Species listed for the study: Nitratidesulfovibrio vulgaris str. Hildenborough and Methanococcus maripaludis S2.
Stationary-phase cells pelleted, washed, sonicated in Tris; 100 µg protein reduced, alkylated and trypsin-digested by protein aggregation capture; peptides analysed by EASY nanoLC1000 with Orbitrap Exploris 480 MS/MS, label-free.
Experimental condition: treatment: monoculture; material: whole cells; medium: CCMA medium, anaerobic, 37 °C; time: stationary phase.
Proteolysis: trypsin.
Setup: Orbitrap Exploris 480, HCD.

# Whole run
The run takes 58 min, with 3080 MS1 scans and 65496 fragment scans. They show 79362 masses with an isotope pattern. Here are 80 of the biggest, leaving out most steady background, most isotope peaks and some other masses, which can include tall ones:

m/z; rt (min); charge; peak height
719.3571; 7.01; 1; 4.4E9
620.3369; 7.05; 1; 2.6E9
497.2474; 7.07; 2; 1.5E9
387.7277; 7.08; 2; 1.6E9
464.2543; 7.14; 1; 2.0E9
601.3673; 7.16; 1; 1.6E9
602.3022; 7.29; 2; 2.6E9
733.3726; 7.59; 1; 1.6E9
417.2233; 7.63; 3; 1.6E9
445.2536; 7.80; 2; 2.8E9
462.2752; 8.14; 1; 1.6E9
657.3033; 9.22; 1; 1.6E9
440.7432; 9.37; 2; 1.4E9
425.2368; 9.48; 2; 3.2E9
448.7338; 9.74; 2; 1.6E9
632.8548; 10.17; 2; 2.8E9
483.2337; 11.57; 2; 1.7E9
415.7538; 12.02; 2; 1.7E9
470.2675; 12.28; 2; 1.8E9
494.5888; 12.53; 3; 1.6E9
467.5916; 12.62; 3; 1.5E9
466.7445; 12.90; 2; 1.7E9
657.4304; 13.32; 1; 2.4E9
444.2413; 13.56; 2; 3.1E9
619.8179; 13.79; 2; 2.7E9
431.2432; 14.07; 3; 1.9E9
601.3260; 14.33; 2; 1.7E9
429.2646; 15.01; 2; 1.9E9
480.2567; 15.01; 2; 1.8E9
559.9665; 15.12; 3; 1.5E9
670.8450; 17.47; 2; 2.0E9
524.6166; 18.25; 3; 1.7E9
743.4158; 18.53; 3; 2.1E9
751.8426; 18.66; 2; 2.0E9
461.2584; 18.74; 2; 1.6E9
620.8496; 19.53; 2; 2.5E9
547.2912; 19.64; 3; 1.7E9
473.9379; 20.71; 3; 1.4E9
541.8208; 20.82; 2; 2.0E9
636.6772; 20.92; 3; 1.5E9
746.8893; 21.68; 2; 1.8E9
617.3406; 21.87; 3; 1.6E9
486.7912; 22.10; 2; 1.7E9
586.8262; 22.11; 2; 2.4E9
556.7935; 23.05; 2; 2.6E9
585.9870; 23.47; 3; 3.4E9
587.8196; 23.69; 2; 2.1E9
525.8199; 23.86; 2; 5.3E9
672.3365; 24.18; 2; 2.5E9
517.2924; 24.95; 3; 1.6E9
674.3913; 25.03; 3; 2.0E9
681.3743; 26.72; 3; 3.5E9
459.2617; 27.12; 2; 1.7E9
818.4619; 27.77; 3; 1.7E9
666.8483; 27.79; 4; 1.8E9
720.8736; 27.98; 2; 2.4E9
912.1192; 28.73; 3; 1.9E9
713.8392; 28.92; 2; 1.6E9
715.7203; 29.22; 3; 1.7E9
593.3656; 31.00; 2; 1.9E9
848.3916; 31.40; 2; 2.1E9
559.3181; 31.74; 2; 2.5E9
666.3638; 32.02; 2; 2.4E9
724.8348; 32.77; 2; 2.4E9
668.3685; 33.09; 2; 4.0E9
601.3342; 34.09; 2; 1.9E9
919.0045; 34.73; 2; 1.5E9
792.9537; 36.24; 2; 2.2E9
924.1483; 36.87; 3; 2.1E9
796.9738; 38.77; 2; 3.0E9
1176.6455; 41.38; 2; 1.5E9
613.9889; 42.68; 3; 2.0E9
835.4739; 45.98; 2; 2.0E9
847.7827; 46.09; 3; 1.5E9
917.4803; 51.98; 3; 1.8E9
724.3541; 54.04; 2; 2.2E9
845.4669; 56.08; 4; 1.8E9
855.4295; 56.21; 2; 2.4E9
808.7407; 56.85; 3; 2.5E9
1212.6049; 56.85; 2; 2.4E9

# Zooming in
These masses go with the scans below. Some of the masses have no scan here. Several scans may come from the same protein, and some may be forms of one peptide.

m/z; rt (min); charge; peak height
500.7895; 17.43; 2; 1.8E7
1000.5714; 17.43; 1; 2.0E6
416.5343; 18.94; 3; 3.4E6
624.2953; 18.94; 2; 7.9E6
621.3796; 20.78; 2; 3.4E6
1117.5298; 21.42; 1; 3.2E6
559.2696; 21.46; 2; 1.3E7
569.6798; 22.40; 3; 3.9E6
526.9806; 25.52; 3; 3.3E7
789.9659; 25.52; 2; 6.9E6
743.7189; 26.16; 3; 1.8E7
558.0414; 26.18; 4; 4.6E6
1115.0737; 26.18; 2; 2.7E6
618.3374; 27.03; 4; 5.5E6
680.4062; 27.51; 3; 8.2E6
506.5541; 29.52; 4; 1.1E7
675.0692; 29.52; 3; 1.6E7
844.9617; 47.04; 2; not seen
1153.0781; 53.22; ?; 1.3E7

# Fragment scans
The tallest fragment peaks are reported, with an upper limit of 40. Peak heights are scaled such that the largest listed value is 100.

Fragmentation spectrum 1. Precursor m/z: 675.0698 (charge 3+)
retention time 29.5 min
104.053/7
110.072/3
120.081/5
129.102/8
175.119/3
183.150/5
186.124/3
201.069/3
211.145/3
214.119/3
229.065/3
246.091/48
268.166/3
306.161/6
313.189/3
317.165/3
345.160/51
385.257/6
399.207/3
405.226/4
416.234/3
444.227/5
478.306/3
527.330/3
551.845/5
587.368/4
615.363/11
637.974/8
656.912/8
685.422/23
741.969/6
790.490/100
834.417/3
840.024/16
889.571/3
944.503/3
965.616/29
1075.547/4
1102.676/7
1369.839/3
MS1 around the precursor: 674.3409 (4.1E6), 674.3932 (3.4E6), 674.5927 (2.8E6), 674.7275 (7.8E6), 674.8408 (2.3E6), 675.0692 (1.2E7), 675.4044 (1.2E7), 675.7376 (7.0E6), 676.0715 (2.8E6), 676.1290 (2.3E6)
Likeliest peptide: MNVVPIGPIHPILKEPLR - 0.99
Annotation: Imm-M at 104.05; Imm-H at 110.07; y1 at 175.12; internal PI-CO at 183.15; internal NV-CO at 186.12; internal PI at 211.15; internal NV at 214.12; b2-NH3 at 229.07; b2 at 246.09; internal PIG at 268.17; y5-NH3(2+) at 313.19; a3 at 317.17; b3 at 345.16; y3 at 385.26; internal GPIH at 405.23; a4 at 416.23; b4 at 444.23; internal PIGPI at 478.31; y9(2+) at 551.85; internal PIGPIH at 615.36; y11(2+) at 656.91; y12(2+) at 685.42; y13(2+) at 741.97; y14(2+) at 790.49; y15(2+) at 840.02; y8 at 965.62; y9 at 1102.68; y12 at 1369.84

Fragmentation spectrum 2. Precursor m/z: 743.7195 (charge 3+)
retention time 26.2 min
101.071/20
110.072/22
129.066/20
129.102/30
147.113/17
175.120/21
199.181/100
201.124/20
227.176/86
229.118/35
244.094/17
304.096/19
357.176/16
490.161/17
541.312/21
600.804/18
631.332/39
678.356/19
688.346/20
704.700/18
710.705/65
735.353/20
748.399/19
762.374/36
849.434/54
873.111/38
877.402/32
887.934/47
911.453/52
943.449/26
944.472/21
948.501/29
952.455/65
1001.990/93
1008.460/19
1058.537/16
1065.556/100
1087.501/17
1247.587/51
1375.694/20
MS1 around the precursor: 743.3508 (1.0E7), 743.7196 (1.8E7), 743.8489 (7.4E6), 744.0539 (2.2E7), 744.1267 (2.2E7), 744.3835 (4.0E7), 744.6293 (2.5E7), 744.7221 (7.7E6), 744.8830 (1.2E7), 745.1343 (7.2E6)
Likeliest peptide: LLVEGENVKGAEIDMGYVHR - 0.99
Annotation: internal GA-CO at 101.07; Imm-H at 110.07; internal GA at 129.07; y1 at 175.12; a2 at 199.18; internal VE-CO at 201.12; b2 at 227.18; internal VE at 229.12; internal EN at 244.09; internal DMG at 304.10; y5 at 631.33; y12(2+) at 688.35; y6 at 762.37; y7 at 877.40; y16(2+) at 887.93; y17-H2O(2+) at 943.45; y17(2+) at 952.46; y18(2+) at 1001.99; y19(2+) at 1058.54; y11 at 1247.59; y12 at 1375.69

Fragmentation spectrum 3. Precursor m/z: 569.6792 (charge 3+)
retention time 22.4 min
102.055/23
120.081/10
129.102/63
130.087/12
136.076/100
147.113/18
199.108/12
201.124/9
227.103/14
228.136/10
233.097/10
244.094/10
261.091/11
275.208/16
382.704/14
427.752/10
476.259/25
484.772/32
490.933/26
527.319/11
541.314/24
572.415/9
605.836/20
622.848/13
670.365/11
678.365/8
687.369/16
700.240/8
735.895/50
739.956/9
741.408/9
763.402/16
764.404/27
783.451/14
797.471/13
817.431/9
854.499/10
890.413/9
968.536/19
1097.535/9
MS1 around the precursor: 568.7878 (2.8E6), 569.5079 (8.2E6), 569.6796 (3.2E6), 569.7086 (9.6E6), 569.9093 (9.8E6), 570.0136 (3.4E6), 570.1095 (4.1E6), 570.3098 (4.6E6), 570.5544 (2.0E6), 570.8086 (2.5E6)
Likeliest peptide: LDLNKEILDKIHKK - 0.90
Annotation: Imm-E at 102.06; y1-H2O at 129.10; y1-NH3 at 130.09; y1 at 147.11; a2 at 201.12; y2 at 275.21; y12(2+) at 739.96; y13(2+) at 797.47

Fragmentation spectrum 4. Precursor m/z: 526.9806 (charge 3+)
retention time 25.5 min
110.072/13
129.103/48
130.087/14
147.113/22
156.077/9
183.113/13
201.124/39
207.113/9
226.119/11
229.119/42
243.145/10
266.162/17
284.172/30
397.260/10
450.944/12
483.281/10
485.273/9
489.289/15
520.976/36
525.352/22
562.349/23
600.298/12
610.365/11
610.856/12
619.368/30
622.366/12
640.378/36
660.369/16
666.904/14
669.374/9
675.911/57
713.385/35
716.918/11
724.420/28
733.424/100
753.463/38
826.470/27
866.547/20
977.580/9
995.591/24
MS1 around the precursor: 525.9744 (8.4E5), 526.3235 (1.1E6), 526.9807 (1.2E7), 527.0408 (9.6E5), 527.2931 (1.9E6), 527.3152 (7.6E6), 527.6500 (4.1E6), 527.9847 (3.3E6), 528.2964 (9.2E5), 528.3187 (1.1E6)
Relative to scan 3, this peptide measures about 128.10 Da lighter. Shared peaks include that scan's y1. Shifted by that mass, divided by the ion's charge: scan 3's y12(2+) to 675.91 (y11(2+) here), y13(2+) to 733.42 (y12(2+) here).
Likeliest peptide: LDLNKEILDKIHK - 0.99
Annotation: Imm-H at 110.07; y1-H2O at 129.10; y1-NH3 at 130.09; y1 at 147.11; a2 at 201.12; b2 at 229.12; internal NK at 243.15; y2-H2O at 266.16; y2 at 284.17; y3 at 397.26; y11(3+) at 450.94; internal LNKE at 485.27; y8-H2O(2+) at 489.29; prec-H2O(3+) at 520.98; y4 at 525.35; y9(2+) at 562.35; y10-H2O(2+) at 610.37; y10-NH3(2+) at 610.86; y10(2+) at 619.37; y5-H2O at 622.37; y5 at 640.38; y11-H2O(2+) at 666.90; y11(2+) at 675.91; b6 at 713.39; b12(2+) at 716.92; y12-H2O(2+) at 724.42; y12(2+) at 733.42; y6 at 753.46; b7 at 826.47; y7 at 866.55; y8-H2O at 977.58; y8 at 995.59

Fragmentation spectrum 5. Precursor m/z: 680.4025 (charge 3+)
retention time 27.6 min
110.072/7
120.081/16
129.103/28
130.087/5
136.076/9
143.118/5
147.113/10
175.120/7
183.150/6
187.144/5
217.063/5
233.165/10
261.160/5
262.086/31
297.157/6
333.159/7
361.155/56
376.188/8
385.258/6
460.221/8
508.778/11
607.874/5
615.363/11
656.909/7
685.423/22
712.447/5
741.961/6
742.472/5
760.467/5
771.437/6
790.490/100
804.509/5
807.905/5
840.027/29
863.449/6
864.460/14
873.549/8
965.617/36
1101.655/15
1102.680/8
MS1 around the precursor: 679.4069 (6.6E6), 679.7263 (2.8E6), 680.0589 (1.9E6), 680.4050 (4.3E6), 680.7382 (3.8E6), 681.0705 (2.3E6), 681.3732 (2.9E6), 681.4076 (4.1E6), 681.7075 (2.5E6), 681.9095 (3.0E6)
Relative to scan 1, the neutral mass is about 16.00 Da heavier. Shared peaks include scan 1's y3, y8, y9, y11(2+), y12(2+), y13(2+), y14(2+) and y15(2+). Moved by the same mass: that scan's b2 to 262.09, b3 to 361.16, b4 to 460.22.
Likeliest peptide: M(ox)NVVPIGPIHPILKEPLR - 0.99
Annotation: Imm-H at 110.07; y1 at 175.12; b2 at 262.09; b3-CH4SO at 297.16; a3 at 333.16; b3 at 361.16; y3 at 385.26; b4 at 460.22; internal PIGPIH at 615.36; y11(2+) at 656.91; y12(2+) at 685.42; y13(2+) at 741.96; y14(2+) at 790.49; y15(2+) at 840.03; y8 at 965.62; y9 at 1102.68

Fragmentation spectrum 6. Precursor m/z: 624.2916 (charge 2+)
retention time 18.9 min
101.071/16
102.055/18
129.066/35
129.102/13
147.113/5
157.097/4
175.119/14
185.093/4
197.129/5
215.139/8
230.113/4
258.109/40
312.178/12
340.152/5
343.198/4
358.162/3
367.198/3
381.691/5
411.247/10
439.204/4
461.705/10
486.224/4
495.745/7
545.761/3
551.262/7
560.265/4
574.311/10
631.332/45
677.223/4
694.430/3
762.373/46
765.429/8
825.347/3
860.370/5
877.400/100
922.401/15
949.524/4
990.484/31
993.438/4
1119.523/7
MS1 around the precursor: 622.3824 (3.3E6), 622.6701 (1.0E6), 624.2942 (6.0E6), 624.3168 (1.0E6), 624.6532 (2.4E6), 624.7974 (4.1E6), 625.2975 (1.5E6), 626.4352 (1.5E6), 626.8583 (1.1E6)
Relative to scan 2, the neutral mass is about 981.57 Da lighter. Shared peaks include that scan's y1, y5, y6 and y7.
Likeliest peptide: GAEIDMGYVHR - 0.90
Annotation: a2 at 101.07; Imm-E at 102.06; b2 at 129.07; y1 at 175.12; a3 at 230.11; b3 at 258.11; y2 at 312.18; internal EID-H2O at 340.15; internal EID at 358.16; y6(2+) at 381.69; y3 at 411.25; y7(2+) at 439.20; b5 at 486.22; y8(2+) at 495.75; y9-H2O(2+) at 551.26; y9(2+) at 560.27; y4 at 574.31; y5 at 631.33; y6 at 762.37; y7-NH3 at 860.37; y7 at 877.40; y8 at 990.48; y9 at 1119.52

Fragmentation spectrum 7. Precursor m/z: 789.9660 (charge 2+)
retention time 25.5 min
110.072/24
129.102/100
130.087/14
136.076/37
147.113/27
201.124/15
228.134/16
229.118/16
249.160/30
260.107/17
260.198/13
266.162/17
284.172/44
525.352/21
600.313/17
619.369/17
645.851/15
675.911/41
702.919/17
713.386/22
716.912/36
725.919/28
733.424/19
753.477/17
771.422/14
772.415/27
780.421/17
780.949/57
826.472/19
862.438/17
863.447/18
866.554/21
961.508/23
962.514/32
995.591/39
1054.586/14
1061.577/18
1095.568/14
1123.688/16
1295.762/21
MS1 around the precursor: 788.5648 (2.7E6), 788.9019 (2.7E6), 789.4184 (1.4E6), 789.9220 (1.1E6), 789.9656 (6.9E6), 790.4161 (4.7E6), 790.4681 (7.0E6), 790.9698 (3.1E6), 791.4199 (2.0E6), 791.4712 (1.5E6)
Same neutral mass as scan 4, in a different charge state and at about the same time. Shared peaks include scan 4's y1, y2, y4, y7, y8, y10(2+), y11(2+) and y12(2+).
Likeliest peptide: LDLNKEILDKIHK - 0.99
Annotation: Imm-H at 110.07; y1-H2O at 129.10; y1-NH3 at 130.09; y1 at 147.11; a2 at 201.12; internal LN at 228.13; b2 at 229.12; y2-H2O at 266.16; y2 at 284.17; y4 at 525.35; y10(2+) at 619.37; y11(2+) at 675.91; b6 at 713.39; b12(2+) at 716.91; y12(2+) at 733.42; b7 at 826.47; y7 at 866.55; y8 at 995.59; b9 at 1054.59; y9 at 1123.69; b11 at 1295.76

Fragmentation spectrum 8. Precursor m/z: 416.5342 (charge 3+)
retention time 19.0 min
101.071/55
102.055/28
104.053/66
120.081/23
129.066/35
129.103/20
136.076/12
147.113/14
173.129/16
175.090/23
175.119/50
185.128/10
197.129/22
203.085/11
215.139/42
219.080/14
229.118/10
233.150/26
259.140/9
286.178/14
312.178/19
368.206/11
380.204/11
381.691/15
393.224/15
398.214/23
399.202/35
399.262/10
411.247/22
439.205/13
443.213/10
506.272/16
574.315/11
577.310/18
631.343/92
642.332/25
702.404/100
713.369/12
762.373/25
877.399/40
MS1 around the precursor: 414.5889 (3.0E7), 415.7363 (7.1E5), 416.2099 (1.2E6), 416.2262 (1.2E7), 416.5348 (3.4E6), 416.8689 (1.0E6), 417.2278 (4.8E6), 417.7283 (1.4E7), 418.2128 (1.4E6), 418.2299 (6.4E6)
Same neutral mass as scan 6, in a different charge state and at about the same time. Recurring here: scan 6's y1, y2, y3, y4, y6, y6(2+), y7 and y7(2+).
Likeliest peptide: GAEIDMGYVHR - 0.99
Annotation: a2 at 101.07; Imm-E at 102.06; Imm-M at 104.05; b2 at 129.07; Imm-Y at 136.08; y1 at 175.12; internal ID at 229.12; y2 at 312.18; y6(2+) at 381.69; y3 at 411.25; y7(2+) at 439.21; y4 at 574.32; y6 at 762.37; y7 at 877.40

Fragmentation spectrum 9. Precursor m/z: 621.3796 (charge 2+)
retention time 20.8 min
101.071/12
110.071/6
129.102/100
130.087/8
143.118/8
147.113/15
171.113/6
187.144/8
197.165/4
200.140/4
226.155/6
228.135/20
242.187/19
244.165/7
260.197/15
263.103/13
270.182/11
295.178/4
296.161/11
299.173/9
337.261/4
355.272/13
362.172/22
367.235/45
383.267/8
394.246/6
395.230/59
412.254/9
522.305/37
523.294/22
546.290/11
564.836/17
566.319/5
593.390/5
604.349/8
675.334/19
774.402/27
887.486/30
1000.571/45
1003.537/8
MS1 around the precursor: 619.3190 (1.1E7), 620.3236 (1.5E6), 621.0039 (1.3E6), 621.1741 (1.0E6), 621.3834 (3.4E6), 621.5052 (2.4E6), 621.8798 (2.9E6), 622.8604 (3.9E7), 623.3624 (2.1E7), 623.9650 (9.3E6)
Likeliest peptide: IKLLVEGENVK - 0.99
Annotation: y1-H2O at 129.10; y1-NH3 at 130.09; y1 at 147.11; b2 at 242.19; b3-H2O at 337.26; b3 at 355.27; y5 at 546.29; y10(2+) at 564.84; y6 at 675.33; y7 at 774.40; y8 at 887.49; y9 at 1000.57

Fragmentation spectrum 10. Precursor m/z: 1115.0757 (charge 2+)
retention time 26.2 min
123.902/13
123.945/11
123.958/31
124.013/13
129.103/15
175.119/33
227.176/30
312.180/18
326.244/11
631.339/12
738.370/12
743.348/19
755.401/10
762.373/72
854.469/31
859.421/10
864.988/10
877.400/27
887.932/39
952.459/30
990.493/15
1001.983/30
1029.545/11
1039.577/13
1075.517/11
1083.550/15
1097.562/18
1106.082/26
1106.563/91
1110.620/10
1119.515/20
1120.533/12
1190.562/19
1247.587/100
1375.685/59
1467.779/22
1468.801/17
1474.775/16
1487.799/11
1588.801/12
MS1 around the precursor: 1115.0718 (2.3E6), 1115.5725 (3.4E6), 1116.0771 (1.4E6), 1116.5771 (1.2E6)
Same neutral mass as scan 2, in a different charge state and at about the same time. Recurring here: that scan's y5, y6, y7, y11, y12, y16(2+), y17(2+) and y18(2+).
Likeliest peptide: LLVEGENVKGAEIDMGYVHR - 0.99
Annotation: y1 at 175.12; b2 at 227.18; y2 at 312.18; b3 at 326.24; y5 at 631.34; b7-NH3 at 738.37; b7 at 755.40; y6 at 762.37; b8 at 854.47; y15(2+) at 859.42; y7 at 877.40; y16(2+) at 887.93; y17(2+) at 952.46; y8 at 990.49; y18(2+) at 1001.98; b10 at 1039.58; prec-H2O(2+) at 1106.08; prec-NH3(2+) at 1106.56; b11 at 1110.62; y9 at 1119.52; y10 at 1190.56; y11 at 1247.59; y12 at 1375.69; b14 at 1467.78; y13 at 1474.78; y14 at 1588.80

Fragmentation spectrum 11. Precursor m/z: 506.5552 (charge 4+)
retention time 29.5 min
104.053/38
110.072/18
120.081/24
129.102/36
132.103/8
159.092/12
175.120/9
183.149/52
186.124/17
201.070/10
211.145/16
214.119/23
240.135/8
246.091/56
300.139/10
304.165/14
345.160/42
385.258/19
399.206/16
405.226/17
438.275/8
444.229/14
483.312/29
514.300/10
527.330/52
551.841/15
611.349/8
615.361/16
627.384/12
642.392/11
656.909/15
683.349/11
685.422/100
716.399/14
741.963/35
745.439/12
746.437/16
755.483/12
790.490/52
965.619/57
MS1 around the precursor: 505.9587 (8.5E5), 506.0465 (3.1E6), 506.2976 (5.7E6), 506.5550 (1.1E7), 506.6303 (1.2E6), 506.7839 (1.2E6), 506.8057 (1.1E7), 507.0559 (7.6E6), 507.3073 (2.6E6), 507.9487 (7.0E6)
Same neutral mass as scan 1, in a different charge state and at about the same time. The peaks in common include that scan's y1, y3, y8, y9(2+), y11(2+), y12(2+), y13(2+) and y14(2+).
Likeliest peptide: MNVVPIGPIHPILKEPLR - 0.99
Annotation: Imm-M at 104.05; Imm-H at 110.07; y1 at 175.12; internal PI-CO at 183.15; internal NV-CO at 186.12; internal PI at 211.15; internal NV at 214.12; b2 at 246.09; b3 at 345.16; y3 at 385.26; internal GPIH at 405.23; y11(3+) at 438.28; b4 at 444.23; y8(2+) at 483.31; y4 at 514.30; y14(3+) at 527.33; y9(2+) at 551.84; internal PIGPIH at 615.36; y5 at 642.39; y11(2+) at 656.91; y12(2+) at 685.42; y13(2+) at 741.96; y6 at 755.48; y14(2+) at 790.49; y8 at 965.62

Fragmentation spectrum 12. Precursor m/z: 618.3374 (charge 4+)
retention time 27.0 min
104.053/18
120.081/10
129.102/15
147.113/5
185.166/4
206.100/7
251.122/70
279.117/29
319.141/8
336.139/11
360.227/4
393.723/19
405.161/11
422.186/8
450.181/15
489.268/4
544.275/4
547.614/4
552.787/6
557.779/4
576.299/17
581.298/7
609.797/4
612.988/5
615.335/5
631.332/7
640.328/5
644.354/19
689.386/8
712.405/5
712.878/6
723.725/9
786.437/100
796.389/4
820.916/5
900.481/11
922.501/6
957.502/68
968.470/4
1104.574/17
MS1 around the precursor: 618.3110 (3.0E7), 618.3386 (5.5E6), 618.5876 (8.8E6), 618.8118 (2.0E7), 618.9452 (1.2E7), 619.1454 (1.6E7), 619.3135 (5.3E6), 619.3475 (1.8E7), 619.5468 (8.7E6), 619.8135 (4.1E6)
Likeliest peptide: IKLLVEGENVKGAEIDMGYVHR - 0.60
Annotation: Imm-M at 104.05; y5 at 631.33

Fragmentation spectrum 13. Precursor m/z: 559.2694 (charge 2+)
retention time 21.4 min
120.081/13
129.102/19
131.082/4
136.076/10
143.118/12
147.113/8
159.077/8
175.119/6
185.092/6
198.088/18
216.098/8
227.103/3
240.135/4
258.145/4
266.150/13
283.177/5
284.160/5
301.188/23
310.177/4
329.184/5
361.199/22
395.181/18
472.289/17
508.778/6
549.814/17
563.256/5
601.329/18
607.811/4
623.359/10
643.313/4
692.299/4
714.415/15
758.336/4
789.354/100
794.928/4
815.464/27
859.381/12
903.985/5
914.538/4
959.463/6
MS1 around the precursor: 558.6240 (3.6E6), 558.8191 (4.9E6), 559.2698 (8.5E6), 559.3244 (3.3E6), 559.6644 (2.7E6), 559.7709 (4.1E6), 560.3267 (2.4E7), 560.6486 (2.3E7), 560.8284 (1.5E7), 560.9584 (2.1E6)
Likeliest peptide: ASGIPESDWR - 0.99
Annotation: a2 at 131.08; b2 at 159.08; y1 at 175.12; b3-H2O at 198.09; b3 at 216.10; internal PE at 227.10; internal SGI-H2O at 240.14; internal SGI at 258.15; a4 at 301.19; b4 at 329.18; y2 at 361.20; y6(2+) at 395.18; y4 at 563.26; y5 at 692.30; y6 at 789.35; y8 at 959.46

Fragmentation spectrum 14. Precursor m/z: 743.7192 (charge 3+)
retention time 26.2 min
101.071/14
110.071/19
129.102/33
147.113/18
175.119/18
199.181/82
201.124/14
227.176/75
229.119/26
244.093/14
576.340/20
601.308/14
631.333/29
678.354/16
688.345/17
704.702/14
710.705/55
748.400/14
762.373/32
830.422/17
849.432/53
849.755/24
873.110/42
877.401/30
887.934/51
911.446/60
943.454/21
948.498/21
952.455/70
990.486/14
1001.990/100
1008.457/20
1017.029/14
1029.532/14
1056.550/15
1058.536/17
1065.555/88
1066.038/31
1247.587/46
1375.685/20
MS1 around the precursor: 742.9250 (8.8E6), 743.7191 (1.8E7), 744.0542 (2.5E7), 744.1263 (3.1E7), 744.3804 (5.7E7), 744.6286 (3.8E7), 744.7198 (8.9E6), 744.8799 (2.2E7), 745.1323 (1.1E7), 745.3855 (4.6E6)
Same precursor as scan 2 and at about the same time. Recurring here: that scan's y7, y11, y12, y12(2+), y16(2+), y17(2+), y18(2+) and y19(2+).
Likeliest peptide: LLVEGENVKGAEIDMGYVHR - 0.99
Annotation: Imm-H at 110.07; y1 at 175.12; a2 at 199.18; internal VE-CO at 201.12; b2 at 227.18; internal VE at 229.12; internal EN at 244.09; y5 at 631.33; y12(2+) at 688.35; y6 at 762.37; y7 at 877.40; y16(2+) at 887.93; y17-H2O(2+) at 943.45; y17(2+) at 952.46; y8 at 990.49; y18(2+) at 1001.99; y19(2+) at 1058.54; y11 at 1247.59; y12 at 1375.69

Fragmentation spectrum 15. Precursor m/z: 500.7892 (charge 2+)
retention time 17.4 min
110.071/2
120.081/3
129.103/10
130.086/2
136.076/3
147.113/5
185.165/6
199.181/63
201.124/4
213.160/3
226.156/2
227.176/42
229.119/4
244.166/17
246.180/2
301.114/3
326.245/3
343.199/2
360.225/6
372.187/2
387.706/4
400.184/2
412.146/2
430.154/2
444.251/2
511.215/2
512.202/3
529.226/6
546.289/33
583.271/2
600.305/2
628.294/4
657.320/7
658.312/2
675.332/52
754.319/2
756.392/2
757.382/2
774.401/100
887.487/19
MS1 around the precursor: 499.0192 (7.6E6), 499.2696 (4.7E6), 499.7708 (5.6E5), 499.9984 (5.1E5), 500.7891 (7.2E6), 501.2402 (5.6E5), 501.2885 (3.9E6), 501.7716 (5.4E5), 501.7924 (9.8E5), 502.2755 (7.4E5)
Against scan 9, the neutral mass is about 241.18 Da lighter. Shared peaks include scan 9's y1, y5, y6, y7 and y8. Shifted by that mass, divided by the ion's charge: scan 9's y10(2+) to 444.25 (y8(2+) here).
Likeliest peptide: LLVEGENVK - 0.99
Annotation: y1-H2O at 129.10; y1-NH3 at 130.09; y1 at 147.11; internal LV-CO at 185.17; a2 at 199.18; internal VE-CO at 201.12; internal LV at 213.16; b2 at 227.18; internal VE at 229.12; y2 at 246.18; internal GEN at 301.11; b3 at 326.25; y3-NH3 at 343.20; y3 at 360.23; y7(2+) at 387.71; internal GENV at 400.18; y8(2+) at 444.25; y5 at 546.29; y6-H2O at 657.32; y6-NH3 at 658.31; y6 at 675.33; y7-H2O at 756.39; y7 at 774.40; y8 at 887.49

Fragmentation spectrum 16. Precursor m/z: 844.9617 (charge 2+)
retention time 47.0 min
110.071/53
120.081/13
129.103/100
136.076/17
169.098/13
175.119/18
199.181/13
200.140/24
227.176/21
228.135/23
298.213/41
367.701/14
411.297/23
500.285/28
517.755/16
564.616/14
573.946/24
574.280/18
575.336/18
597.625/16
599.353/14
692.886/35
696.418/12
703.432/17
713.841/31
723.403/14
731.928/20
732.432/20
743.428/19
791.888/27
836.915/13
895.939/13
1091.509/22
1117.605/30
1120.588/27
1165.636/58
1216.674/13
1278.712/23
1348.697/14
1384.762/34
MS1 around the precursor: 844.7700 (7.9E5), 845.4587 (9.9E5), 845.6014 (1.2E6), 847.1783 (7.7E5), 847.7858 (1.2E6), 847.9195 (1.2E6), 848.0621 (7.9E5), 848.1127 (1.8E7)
Likeliest peptide: NIIEVFETGPLIGMR - 0.90
Annotation: Imm-F at 120.08; y1 at 175.12; a2 at 200.14; b2 at 228.14; y7 at 743.43; y10 at 1120.59; y12 at 1348.70

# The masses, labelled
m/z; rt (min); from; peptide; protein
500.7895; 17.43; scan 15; LLVEGENVK; ehaO
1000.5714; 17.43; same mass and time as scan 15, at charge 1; LLVEGENVK; ehaO
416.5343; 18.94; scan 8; GAEIDMGYVHR; ehaO
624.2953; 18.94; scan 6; GAEIDMGYVHR; ehaO
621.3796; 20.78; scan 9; IKLLVEGENVK; ehaO
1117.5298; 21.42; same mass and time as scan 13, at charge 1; ASGIPESDWR; ehaO
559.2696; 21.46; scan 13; ASGIPESDWR; ehaO
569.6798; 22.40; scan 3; LDLNKEILDKIHKK; ehaO
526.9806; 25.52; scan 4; LDLNKEILDKIHK; ehaO
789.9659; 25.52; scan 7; LDLNKEILDKIHK; ehaO
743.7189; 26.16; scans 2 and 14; LLVEGENVKGAEIDMGYVHR; ehaO
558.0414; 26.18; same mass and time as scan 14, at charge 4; LLVEGENVKGAEIDMGYVHR; ehaO
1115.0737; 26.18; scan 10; LLVEGENVKGAEIDMGYVHR; ehaO
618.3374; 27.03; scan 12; IKLLVEGENVKGAEIDMGYVHR (uncertain); ehaO, if the peptide is right
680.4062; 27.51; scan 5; M(ox)NVVPIGPIHPILKEPLR; ehaO
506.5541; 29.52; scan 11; MNVVPIGPIHPILKEPLR; ehaO
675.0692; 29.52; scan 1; MNVVPIGPIHPILKEPLR; ehaO
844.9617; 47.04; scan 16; NIIEVFETGPLIGMR; ehaO
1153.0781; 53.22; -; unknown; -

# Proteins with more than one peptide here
- Scans 1, 2, 3, 4, 5, 6, 7, 8, 9, 10, 11, 13, 14, 15 and 16: 9 peptides of Energy conserving hydrogenase A large subunit (ehaO, Q6LX90). These scans cover residues 1-40, 156-169, 179-193 and 217-226 of its 375 residues. Scan 12 may belong here too.